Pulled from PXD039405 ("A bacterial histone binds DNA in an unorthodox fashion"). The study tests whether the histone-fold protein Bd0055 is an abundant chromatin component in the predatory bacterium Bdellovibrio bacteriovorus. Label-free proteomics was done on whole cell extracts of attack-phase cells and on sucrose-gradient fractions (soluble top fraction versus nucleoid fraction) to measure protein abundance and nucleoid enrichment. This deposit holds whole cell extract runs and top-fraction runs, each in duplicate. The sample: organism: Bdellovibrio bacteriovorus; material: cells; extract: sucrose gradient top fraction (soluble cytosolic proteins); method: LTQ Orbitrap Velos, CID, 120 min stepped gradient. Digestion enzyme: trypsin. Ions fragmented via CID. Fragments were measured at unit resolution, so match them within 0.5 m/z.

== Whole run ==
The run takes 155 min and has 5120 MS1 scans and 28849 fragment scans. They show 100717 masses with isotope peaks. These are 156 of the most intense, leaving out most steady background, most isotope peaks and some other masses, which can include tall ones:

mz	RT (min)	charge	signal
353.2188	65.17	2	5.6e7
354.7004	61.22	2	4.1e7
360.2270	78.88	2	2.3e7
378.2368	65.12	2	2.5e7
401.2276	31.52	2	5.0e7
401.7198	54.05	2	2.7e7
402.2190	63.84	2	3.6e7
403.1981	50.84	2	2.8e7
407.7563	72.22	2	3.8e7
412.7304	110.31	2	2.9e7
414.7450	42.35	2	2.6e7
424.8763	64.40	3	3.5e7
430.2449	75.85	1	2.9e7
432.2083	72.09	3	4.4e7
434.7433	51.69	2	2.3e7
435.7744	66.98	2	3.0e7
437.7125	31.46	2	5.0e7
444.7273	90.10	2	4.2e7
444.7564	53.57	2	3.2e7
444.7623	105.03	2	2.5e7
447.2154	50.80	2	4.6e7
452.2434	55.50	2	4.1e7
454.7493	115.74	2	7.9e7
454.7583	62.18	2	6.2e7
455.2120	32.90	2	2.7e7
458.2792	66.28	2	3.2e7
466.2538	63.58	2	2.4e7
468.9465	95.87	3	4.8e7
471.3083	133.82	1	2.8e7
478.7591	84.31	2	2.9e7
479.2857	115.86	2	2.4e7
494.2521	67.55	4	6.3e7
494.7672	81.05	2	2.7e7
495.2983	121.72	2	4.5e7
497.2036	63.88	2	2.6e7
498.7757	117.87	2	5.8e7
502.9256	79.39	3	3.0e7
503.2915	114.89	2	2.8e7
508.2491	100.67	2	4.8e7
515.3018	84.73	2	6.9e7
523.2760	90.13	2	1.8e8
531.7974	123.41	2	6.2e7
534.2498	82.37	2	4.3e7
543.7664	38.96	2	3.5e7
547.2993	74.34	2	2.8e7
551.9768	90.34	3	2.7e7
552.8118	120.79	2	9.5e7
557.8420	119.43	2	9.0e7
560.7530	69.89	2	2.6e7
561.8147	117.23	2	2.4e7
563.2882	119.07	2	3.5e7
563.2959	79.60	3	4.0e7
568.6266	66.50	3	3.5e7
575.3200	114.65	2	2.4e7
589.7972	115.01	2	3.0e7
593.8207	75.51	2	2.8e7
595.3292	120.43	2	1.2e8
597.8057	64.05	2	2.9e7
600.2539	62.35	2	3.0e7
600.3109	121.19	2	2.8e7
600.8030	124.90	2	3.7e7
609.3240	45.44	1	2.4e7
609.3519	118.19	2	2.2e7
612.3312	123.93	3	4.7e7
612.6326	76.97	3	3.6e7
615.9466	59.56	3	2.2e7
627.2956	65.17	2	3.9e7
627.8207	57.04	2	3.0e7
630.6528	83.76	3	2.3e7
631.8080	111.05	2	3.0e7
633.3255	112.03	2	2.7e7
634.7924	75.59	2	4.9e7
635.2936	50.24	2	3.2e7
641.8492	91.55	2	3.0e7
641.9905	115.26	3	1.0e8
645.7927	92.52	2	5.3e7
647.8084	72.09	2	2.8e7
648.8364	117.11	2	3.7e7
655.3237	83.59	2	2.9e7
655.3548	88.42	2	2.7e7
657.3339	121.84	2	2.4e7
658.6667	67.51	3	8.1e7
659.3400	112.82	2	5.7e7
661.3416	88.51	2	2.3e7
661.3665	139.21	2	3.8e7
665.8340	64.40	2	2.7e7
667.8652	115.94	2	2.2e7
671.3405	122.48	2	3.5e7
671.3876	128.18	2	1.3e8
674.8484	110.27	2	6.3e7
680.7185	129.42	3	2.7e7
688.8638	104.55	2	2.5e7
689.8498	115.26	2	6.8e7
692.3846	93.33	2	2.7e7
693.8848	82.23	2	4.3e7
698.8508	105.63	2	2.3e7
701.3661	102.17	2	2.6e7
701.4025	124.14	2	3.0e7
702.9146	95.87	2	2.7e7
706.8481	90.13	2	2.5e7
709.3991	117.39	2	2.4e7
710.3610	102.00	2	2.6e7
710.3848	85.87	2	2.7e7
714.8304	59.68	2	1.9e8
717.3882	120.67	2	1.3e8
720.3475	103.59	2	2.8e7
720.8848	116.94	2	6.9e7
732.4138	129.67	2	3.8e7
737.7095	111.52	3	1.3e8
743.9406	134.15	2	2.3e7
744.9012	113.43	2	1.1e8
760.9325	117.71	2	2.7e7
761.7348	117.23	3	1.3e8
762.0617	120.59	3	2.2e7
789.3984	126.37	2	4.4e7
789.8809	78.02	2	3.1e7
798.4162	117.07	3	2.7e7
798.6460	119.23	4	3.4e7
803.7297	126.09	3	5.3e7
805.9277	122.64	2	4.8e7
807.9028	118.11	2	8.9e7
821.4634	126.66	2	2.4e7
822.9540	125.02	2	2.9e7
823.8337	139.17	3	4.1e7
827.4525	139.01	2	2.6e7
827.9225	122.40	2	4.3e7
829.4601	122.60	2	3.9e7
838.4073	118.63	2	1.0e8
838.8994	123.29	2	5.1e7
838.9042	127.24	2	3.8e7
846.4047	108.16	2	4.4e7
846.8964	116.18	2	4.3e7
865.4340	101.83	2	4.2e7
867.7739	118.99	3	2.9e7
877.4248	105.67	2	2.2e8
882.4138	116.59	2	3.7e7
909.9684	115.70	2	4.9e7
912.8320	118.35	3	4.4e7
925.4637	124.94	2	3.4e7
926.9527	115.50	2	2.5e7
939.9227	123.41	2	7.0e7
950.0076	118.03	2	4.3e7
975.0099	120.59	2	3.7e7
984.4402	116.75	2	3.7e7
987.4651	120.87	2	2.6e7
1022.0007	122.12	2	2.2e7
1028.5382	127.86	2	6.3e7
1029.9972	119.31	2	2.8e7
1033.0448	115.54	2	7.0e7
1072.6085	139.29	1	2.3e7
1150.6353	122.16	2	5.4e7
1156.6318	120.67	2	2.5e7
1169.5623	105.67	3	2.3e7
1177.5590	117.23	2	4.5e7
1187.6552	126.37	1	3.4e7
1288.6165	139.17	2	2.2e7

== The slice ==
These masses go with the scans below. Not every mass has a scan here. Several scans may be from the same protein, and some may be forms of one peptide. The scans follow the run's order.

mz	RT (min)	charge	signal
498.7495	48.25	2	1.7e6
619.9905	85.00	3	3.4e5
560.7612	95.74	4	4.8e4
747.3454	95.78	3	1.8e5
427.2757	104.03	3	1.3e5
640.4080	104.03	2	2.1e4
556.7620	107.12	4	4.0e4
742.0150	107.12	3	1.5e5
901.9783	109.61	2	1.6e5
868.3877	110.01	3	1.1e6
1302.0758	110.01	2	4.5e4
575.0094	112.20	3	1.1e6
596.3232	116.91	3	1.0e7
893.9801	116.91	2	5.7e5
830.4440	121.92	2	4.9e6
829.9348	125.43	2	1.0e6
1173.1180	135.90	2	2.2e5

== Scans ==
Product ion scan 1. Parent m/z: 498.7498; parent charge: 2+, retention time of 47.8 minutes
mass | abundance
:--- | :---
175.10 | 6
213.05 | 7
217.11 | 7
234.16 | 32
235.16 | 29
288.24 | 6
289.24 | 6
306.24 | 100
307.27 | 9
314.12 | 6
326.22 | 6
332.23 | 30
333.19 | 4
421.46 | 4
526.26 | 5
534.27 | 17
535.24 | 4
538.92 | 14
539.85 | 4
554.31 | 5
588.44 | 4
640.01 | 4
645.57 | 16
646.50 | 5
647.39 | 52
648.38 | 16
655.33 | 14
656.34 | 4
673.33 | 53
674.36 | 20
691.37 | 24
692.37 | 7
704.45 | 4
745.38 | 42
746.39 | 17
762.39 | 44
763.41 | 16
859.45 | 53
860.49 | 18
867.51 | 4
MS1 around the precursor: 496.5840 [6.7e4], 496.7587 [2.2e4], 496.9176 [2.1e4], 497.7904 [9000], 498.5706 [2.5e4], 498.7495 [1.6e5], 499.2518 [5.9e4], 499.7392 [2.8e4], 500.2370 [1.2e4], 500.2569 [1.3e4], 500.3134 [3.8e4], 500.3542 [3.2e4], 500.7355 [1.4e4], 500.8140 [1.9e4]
Assigned peaks: y1 +R 175.10 | y2 +M 306.24 | y4 +VE 534.27 | y5 +I 647.39 | y6 +D 762.39 | y7 +P 859.45 | b2 +HP 235.16 | b6 691.37 | y2-H2O 288.24 | y2-NH3 289.24 | y6-NH3 745.38 | b2-H2O 217.11 | b3-H2O 332.23 | b6-H2O 673.33 | y4 iso1 535.24 | y5 iso1 648.38 | b6-H2O iso1 674.36 | b6 iso1 692.37 | y6-NH3 iso1 746.39 | y6 iso1 763.41 | y7 iso1 860.49
Best candidate: HPDIVEMR
Reliability: confident
From: Succinate--CoA ligase [ADP-forming] subunit beta (sucC, Q6MGW1)

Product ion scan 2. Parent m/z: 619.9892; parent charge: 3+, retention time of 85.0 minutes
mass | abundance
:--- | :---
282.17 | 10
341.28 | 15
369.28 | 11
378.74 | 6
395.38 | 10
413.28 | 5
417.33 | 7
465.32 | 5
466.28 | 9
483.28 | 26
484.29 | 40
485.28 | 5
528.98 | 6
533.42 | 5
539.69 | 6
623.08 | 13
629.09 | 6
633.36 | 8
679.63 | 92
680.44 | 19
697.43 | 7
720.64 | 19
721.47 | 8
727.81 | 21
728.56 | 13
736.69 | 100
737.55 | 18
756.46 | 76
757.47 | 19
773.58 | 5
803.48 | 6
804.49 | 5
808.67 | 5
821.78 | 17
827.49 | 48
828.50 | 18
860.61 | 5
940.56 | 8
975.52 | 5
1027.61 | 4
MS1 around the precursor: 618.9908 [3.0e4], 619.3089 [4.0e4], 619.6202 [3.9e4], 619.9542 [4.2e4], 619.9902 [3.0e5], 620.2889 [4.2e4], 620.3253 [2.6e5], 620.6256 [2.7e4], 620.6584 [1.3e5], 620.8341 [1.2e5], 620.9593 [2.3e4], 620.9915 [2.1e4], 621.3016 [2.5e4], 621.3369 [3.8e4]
Assigned peaks: y4 417.33 | y6 +TD 633.36 | y8 +NL 860.61 | y9 +D 975.52 | y12^2+ +TPA 623.08 | y13^2+ +I 679.63 | y14^2+ +N 736.69 | y16^2+ +GL 821.78 | b4-H2O 369.28 | b5-H2O 483.28 | b5-NH3 484.29 | b7-H2O 697.43 | b5-NH3 iso1 485.28
Best candidate: ESGLNITPADNLTDAAKK
Reliability: probable
From: Succinate--CoA ligase [ADP-forming] subunit beta (sucC, Q6MGW1)

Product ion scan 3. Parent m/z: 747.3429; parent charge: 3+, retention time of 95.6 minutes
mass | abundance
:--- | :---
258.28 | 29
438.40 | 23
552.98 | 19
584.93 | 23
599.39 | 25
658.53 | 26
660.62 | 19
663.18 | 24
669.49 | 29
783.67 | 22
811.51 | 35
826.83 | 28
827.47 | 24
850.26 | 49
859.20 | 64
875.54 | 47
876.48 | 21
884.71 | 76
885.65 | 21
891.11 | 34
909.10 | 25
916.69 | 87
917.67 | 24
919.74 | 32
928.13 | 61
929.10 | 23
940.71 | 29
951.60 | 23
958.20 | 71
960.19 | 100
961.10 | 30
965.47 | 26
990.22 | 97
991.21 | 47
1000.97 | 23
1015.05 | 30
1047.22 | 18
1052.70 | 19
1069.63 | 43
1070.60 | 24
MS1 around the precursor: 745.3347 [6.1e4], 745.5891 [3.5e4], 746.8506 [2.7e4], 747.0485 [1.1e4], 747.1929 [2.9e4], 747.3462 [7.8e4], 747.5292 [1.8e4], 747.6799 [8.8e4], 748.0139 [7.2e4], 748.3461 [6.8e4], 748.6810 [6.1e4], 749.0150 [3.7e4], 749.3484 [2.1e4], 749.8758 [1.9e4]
Assigned peaks: y5 663.18 | y7 +PD 875.54 | y7^2+ 438.40 | y9^2+ +RH 584.93 | y10^2+ +F 658.53 | y14^2+ 859.20 | y15^2+ +D 916.69 | y16^2+ +F 990.22 | y16^3+ 660.62 | y17^2+ +N 1047.22 | b16^2+ 960.19 | y7 iso1 876.48
Best candidate: M(+15.99)NFDSNSLFRHPDIVEM(+15.99)R
Reliability: confident
From: Succinate--CoA ligase [ADP-forming] subunit beta (sucC, Q6MGW1)

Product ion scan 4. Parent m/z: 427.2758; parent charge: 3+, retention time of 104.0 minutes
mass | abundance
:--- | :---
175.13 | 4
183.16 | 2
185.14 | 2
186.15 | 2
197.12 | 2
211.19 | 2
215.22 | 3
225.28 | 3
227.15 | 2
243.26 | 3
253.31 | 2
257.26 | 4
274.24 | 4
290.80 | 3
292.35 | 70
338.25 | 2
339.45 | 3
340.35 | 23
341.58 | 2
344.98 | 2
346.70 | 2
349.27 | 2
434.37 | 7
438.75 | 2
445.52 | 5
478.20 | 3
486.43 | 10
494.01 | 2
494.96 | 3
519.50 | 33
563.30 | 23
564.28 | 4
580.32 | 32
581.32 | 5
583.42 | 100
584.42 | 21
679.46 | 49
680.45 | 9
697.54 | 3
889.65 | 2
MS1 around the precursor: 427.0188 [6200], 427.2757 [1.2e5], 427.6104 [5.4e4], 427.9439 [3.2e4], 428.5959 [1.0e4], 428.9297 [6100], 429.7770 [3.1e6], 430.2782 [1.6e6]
Assigned peaks: y1 +R 175.13 | y2 +V 274.24 | y4 +LV 486.43 | y5 +P 583.42 | y5^2+ 292.35 | y7^2+ +K(+57.02)V 434.37 | y9^2+ +GL 519.50 | y9^3+ 346.70 | b2 +EL 243.26 | b6 697.54 | y2-NH3 257.26 | b2-H2O 225.28 | b5-H2O^2+ 290.80 | b6-H2O 679.46 | b6-H2O^2+ 340.35 | b8-H2O^2+ 445.52 | b9-H2O^2+ 494.96 | a2 215.22 | y5 iso1 584.42 | b6-H2O iso1 680.45
Best candidate: ELGLK(+57.02)VPLVVR
Reliability: probable
From: Succinate--CoA ligase [ADP-forming] subunit beta (sucC, Q6MGW1)

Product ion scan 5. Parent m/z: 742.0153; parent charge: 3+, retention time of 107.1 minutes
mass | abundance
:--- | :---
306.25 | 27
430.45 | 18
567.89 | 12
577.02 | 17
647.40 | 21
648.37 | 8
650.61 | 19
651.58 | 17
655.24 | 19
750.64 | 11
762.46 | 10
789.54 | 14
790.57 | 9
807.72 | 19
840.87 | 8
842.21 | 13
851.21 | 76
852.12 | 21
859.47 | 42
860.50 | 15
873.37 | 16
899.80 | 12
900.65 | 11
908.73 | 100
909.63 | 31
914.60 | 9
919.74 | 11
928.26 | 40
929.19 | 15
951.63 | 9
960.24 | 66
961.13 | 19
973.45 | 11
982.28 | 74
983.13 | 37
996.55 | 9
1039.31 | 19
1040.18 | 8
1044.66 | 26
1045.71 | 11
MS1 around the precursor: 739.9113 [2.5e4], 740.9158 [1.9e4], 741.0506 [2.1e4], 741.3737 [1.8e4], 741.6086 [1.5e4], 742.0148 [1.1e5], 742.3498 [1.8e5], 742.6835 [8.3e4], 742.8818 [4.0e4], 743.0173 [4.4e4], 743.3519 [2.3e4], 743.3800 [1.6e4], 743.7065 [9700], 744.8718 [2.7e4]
Against scan 3, the neutral mass is about 15.98 Da lighter. The peaks in common include scan 3's b16^2+. Moved by the same mass, divided by the ion's charge: that scan's y5 to 647.40, y7 to 859.47, y7^2+ to 430.45, y9^2+ to 577.02, y10^2+ to 650.61.
Assigned peaks: y2 +MR 306.25 | y5 +IVE 647.40 | y6 +D 762.46 | y7 +P 859.47 | y7^2+ 430.45 | y8 +H 996.55 | y9^2+ +R 577.02 | y10^2+ +F 650.61 | y12^2+ +SL 750.64 | y13^2+ +N 807.72 | y14^2+ +S 851.21 | y15^2+ +D 908.73 | y16^2+ +F 982.28 | y16^3+ 655.24 | y17^2+ +N 1039.31 | b13^2+ 789.54 | b16^2+ +IVE 960.24 | y14^3+ or y9-H2O^2+ 567.89 | y5 iso1 648.37 | y7 iso1 860.50
Best candidate: M(+15.99)NFDSNSLFRHPDIVEMR
Reliability: confident
From: Succinate--CoA ligase [ADP-forming] subunit beta (sucC, Q6MGW1)

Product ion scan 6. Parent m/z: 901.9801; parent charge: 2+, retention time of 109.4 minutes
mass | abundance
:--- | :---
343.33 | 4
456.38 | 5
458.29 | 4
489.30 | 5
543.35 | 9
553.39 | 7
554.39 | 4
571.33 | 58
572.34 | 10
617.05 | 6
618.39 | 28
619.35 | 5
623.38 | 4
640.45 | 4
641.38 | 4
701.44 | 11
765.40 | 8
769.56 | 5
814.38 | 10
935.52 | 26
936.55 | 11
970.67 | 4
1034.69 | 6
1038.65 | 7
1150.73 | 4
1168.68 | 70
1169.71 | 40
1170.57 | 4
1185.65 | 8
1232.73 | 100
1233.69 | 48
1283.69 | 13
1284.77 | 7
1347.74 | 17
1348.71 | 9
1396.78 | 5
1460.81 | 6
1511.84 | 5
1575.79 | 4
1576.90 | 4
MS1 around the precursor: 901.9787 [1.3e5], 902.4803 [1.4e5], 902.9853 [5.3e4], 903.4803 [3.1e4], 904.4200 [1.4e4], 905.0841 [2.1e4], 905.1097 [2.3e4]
Assigned peaks: y5 618.39 | y6 +M(+15.99) 765.40 | y8 +GL 935.52 | y9 +V 1034.69 | y11 +PT 1232.73 | y11^2+ 617.05 | y12 +D 1347.74 | y13 +I 1460.81 | y14 +D 1575.79 | b3 +KVD 343.33 | b4 +I 456.38 | b5 +D 571.33 | b7 +PT 769.56 | b10 +VGL 1038.65 | b11 +M(+15.99) 1185.65 | b5-H2O 553.39 | b11-NH3 1168.68 | a5 543.35 | a6 640.45 | b5 iso1 572.34 | y5 iso1 619.35 | y8 iso1 936.55 | b11-NH3 iso1 1169.71 | y11 iso1 1233.69 | y12 iso1 1348.71 | y14 iso1 1576.90
Best candidate: KVDIDPTVGLM(+15.99)PFQAR
Reliability: confident
From: Succinate--CoA ligase [ADP-forming] subunit beta (sucC, Q6MGW1)

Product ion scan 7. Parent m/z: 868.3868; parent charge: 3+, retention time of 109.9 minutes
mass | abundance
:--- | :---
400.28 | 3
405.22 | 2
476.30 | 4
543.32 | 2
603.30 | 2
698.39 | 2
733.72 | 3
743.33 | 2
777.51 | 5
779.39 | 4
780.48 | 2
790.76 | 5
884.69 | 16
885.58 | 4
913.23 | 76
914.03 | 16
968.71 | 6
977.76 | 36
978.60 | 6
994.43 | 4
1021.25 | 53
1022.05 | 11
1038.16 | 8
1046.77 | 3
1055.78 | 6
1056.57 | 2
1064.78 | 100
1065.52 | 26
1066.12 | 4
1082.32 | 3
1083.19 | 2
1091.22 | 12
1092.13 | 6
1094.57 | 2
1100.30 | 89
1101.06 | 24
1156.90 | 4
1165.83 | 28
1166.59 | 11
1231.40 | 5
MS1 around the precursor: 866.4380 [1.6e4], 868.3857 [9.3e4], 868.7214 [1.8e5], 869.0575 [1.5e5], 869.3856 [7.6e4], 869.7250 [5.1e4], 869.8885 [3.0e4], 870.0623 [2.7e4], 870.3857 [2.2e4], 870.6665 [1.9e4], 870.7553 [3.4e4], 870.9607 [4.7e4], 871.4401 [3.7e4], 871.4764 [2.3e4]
Assigned peaks: y5 543.32 | y9 994.43 | y16^2+ 884.69 | y17^2+ +G 913.23 | y18^2+ +E 977.76 | y19^2+ +S 1021.25 | y20^2+ +S 1064.78 | y21^2+ +A 1100.30 | y22^2+ +M 1165.83 | b4 405.22 | b5 +A 476.30 | b8 +SSE 779.39 | y21-H2O^2+ 1091.22 | b8 iso1 780.48
Best candidate: AAMMASSEGGMDIEEVAEHNPDAIK
Reliability: probable
From: Succinate--CoA ligase [ADP-forming] subunit beta (sucC, Q6MGW1)

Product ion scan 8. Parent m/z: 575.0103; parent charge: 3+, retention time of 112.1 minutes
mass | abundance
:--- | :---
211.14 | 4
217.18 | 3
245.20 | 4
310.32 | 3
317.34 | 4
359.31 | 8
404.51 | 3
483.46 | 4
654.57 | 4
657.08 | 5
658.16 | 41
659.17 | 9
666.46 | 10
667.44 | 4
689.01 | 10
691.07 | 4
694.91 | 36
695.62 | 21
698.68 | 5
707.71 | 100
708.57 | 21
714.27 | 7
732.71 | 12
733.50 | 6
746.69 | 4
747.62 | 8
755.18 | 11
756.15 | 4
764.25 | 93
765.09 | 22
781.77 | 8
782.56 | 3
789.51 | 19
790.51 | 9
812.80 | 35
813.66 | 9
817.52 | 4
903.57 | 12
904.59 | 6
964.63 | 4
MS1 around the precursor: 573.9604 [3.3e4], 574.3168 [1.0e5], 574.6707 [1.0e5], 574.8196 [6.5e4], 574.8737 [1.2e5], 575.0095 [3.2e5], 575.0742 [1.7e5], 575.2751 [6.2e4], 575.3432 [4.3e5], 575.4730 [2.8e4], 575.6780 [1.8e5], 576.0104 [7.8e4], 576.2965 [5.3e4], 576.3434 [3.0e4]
Assigned peaks: y3 +LGK 317.34 | y8 817.52 | y12^2+ 658.16 | y13^2+ +V 707.71 | y14^2+ +L 764.25 | y15^2+ +P 812.80 | b3 +VPL 310.32 | y14-H2O^2+ 755.18 | b13-H2O^2+ 694.91
Best candidate: VPLVVRLEGTNVELGK
Reliability: probable
From: Succinate--CoA ligase [ADP-forming] subunit beta (sucC, Q6MGW1)

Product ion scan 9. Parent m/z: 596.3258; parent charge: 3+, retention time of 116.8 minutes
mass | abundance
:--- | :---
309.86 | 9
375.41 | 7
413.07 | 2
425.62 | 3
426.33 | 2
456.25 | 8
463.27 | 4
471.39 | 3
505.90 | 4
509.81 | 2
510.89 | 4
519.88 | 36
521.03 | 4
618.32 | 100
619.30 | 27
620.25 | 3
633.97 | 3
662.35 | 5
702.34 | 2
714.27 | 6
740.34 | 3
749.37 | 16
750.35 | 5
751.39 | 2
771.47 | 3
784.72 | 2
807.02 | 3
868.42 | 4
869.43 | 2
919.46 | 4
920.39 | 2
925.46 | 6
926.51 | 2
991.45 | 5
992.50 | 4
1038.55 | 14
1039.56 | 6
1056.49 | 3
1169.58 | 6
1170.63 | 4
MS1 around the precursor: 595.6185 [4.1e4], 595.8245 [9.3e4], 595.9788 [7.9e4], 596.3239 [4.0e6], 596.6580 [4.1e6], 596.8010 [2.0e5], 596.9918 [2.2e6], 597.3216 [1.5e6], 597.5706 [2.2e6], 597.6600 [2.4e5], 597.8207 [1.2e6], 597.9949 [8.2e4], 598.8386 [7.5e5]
Compared with scan 6, this peptide measures about 15.99 Da lighter. Shared peaks include that scan's b4, b10 and y5. Moved by the same mass: that scan's b11 to 1169.58, y6 to 749.37, y8 to 919.46.
Assigned peaks: y5 618.32 | y5^2+ 309.86 | y6 +M 749.37 | y8 +GL 919.46 | b4 456.25 | b8 868.42 | b9 +G 925.46 | b9^2+ 463.27 | b10 +L 1038.55 | b10^2+ 519.88 | b11 +M 1169.58 | b12^2+ +P 633.97 | b15^2+ +FQA 807.02 | b10-H2O^2+ 510.89 | y5 iso1 619.30 | y6 iso1 750.35 | b8 iso1 869.43 | y8 iso1 920.39 | b9 iso1 926.51 | b10 iso1 1039.56 | b11 iso1 1170.63
Best candidate: KVDIDPTVGLMPFQAR
Reliability: confident
From: Succinate--CoA ligase [ADP-forming] subunit beta (sucC, Q6MGW1)

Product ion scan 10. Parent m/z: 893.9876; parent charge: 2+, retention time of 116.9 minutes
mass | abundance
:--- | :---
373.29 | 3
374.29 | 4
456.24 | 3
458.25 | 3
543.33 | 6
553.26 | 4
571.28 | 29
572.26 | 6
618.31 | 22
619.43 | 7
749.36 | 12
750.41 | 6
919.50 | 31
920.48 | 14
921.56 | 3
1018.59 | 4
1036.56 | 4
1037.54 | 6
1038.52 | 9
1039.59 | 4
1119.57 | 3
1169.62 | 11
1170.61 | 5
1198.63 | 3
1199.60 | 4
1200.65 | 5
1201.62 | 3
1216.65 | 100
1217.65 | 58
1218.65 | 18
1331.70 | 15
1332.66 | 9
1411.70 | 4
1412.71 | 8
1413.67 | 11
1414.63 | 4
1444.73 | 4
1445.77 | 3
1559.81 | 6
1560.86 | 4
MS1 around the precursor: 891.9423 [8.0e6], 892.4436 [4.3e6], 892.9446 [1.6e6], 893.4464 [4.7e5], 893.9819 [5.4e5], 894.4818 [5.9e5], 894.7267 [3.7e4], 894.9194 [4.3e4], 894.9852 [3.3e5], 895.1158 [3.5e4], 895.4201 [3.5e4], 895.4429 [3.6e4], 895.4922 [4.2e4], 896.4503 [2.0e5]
The same neutral mass as scan 9, in a different charge state and at about the same time. Recurring here: scan 9's b4, b10, b11, y5, y6 and y8.
Assigned peaks: y3 +QAR 374.29 | y5 +PF 618.31 | y6 +M 749.36 | y8 +GL 919.50 | y9 +V 1018.59 | y10 +T 1119.57 | y11 +P 1216.65 | y12 +D 1331.70 | y13 +I 1444.73 | y14 +D 1559.81 | b4 456.24 | b5 +D 571.28 | b10 1038.52 | b11 +M 1169.62 | b13 +PF 1413.67 | y11-H2O 1198.63 | y11-NH3 1199.60 | b5-H2O 553.26 | a5 543.33 | b5 iso1 572.26 | y5 iso1 619.43 | y6 iso1 750.41 | y8 iso1 920.48 | b10 iso1 1039.59 | b11 iso1 1170.61 | y11 iso1 1217.65 | y12 iso1 1332.66 | b13 iso1 1414.63 | y13 iso1 1445.77 | y14 iso1 1560.86
Best candidate: KVDIDPTVGLMPFQAR
Reliability: probable
From: Succinate--CoA ligase [ADP-forming] subunit beta (sucC, Q6MGW1)

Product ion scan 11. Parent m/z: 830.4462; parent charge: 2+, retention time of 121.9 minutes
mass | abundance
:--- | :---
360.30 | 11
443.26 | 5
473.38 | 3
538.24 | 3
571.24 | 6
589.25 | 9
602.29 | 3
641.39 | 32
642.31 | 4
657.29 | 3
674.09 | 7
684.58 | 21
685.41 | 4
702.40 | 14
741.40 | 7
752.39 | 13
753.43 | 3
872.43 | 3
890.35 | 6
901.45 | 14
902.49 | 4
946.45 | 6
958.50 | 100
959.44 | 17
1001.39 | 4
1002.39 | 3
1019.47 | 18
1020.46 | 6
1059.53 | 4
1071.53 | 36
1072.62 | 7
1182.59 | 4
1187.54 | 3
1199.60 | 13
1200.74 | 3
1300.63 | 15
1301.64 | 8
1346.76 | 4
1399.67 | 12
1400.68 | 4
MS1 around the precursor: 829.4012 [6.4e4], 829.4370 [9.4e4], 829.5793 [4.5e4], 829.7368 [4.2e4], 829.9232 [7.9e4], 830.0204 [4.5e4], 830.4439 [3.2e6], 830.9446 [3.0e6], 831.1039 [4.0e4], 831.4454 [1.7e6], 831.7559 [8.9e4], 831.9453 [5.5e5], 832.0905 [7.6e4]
Assigned peaks: y3 +VNK 360.30 | y4 +I 473.38 | y6 +PA 641.39 | y8 +ME 901.45 | y9 +G 958.50 | y10 +I 1071.53 | y11 +Q 1199.60 | y12 +F 1346.76 | b5 589.25 | b6 +I 702.40 | b8 +GM 890.35 | b9 +E 1019.47 | b11 +PA 1187.54 | b12 +I 1300.63 | b13 +V 1399.67 | y7-H2O 752.39 | y11-NH3 1182.59 | b4-H2O 443.26 | b5-H2O 571.24 | b7-H2O 741.40 | b8-H2O 872.43 | b9-H2O 1001.39 | y6 iso1 642.31 | y8 iso1 902.49 | y9 iso1 959.44 | b9 iso1 1020.46 | y10 iso1 1072.62 | y11 iso1 1200.74 | b12 iso1 1301.64
Best candidate: ELAFQIGMEPAIVNK
Reliability: confident
From: Succinate--CoA ligase [ADP-forming] subunit beta (sucC, Q6MGW1)

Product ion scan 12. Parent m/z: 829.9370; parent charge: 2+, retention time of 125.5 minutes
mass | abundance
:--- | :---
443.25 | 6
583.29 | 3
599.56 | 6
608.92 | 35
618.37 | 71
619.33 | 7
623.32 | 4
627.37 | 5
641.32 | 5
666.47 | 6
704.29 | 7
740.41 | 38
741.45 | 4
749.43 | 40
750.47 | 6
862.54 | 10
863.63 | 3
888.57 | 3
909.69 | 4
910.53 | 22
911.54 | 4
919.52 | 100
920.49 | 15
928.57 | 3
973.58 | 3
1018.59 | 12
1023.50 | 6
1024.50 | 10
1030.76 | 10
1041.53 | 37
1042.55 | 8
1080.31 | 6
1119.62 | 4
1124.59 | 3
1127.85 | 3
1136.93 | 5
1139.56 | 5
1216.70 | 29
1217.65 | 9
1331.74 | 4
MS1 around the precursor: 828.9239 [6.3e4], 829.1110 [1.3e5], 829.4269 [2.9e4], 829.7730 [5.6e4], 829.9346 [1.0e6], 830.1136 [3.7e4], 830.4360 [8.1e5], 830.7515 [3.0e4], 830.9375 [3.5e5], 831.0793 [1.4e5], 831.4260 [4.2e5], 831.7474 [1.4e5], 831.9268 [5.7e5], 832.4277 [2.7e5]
Compared with scan 9, this peptide measures about 128.10 Da lighter. Shared peaks include that scan's y5, y6 and y8. Moved by the same mass: that scan's b8 to 740.41 (b7 here), b10 to 910.53 (b9 here), b11 to 1041.53 (b10 here).
Assigned peaks: y5 618.37 | y6 +M 749.43 | y7 +L 862.54 | y8 +G 919.52 | y9 +V 1018.59 | y10 +T 1119.62 | y11 +P 1216.70 | y11^2+ 608.92 | y12 +D 1331.74 | y12^2+ 666.47 | b4 443.25 | b6 +PT 641.32 | b7 +V 740.41 | b9 +GL 910.53 | b10 +M 1041.53 | b6-H2O 623.32 | b10-H2O 1023.50 | b10-NH3 1024.50 | y5 iso1 619.33 | b7 iso1 741.45 | y6 iso1 750.47 | y7 iso1 863.63 | b9 iso1 911.54 | y8 iso1 920.49 | b10 iso1 1042.55 | y11 iso1 1217.65
Best candidate: VDIDPTVGLMPFQAR
Reliability: confident
From: Succinate--CoA ligase [ADP-forming] subunit beta (sucC, Q6MGW1)

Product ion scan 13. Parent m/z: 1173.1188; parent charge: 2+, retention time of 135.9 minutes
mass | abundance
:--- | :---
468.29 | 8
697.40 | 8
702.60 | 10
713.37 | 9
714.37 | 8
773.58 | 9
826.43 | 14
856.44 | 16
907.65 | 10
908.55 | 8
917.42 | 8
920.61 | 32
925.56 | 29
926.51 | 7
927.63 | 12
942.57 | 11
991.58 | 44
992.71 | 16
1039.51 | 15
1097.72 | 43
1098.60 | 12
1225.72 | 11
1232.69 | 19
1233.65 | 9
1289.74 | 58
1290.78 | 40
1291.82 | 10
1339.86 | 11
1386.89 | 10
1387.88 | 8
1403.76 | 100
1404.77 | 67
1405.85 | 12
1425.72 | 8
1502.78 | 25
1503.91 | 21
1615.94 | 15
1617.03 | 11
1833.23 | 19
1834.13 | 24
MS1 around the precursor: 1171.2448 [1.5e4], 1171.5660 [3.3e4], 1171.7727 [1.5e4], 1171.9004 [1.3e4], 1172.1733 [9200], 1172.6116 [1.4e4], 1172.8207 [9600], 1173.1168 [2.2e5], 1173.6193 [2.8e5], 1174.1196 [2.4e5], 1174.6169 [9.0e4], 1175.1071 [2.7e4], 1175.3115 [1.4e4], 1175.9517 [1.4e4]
Assigned peaks: y7 773.58 | y8 +M(+15.99) 920.61 | y9 +A 991.58 | y12 +AGL 1232.69 | y13 +G 1289.74 | y14 +N 1403.76 | y15 +V 1502.78 | y16 +L 1615.94 | b9 942.57 | b15 1425.72 | b7-NH3 713.37 | b8-NH3 826.43 | b9-NH3 925.56 | b10-NH3 1039.51 | y6 or y14^2+ 702.60 | b9-NH3 iso1 926.51 | y9 iso1 992.71 | y12 iso1 1233.65 | y13 iso1 1290.78 | y14 iso1 1404.77 | y15 iso1 1503.91 | y16 iso1 1617.03
Best candidate: LDGNIGC(+57.02)LVNGAGLAM(+15.99)ATLDIIK
Reliability: probable
From: Succinate--CoA ligase [ADP-forming] subunit beta (sucC, Q6MGW1)

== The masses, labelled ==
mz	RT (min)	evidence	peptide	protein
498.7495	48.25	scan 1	HPDIVEMR	sucC
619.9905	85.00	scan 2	ESGLNITPADNLTDAAKK	sucC
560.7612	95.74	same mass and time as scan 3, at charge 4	M(+15.99)NFDSNSLFRHPDIVEM(+15.99)R	sucC
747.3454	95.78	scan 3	M(+15.99)NFDSNSLFRHPDIVEM(+15.99)R	sucC
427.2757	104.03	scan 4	ELGLK(+57.02)VPLVVR	sucC
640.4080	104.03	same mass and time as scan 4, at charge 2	ELGLK(+57.02)VPLVVR	sucC
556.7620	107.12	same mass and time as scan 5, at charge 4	M(+15.99)NFDSNSLFRHPDIVEMR	sucC
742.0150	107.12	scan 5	M(+15.99)NFDSNSLFRHPDIVEMR	sucC
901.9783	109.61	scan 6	KVDIDPTVGLM(+15.99)PFQAR	sucC
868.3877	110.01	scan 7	AAMMASSEGGMDIEEVAEHNPDAIK	sucC
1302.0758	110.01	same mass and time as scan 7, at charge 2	AAMMASSEGGMDIEEVAEHNPDAIK	sucC
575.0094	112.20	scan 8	VPLVVRLEGTNVELGK	sucC
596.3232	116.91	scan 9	KVDIDPTVGLMPFQAR	sucC
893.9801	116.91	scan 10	KVDIDPTVGLMPFQAR	sucC
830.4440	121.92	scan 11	ELAFQIGMEPAIVNK	sucC
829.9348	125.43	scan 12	VDIDPTVGLMPFQAR	sucC
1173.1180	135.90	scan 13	LDGNIGC(+57.02)LVNGAGLAM(+15.99)ATLDIIK	sucC

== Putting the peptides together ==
- Scans 1, 2, 3, 4, 5, 6, 7, 8, 9, 10, 11, 12 and 13: 10 peptides of Succinate--CoA ligase [ADP-forming] subunit beta (sucC, Q6MGW1). These scans cover residues 121-176, 216-233, 255-277, 338-358 and 363-380 of its 387 residues.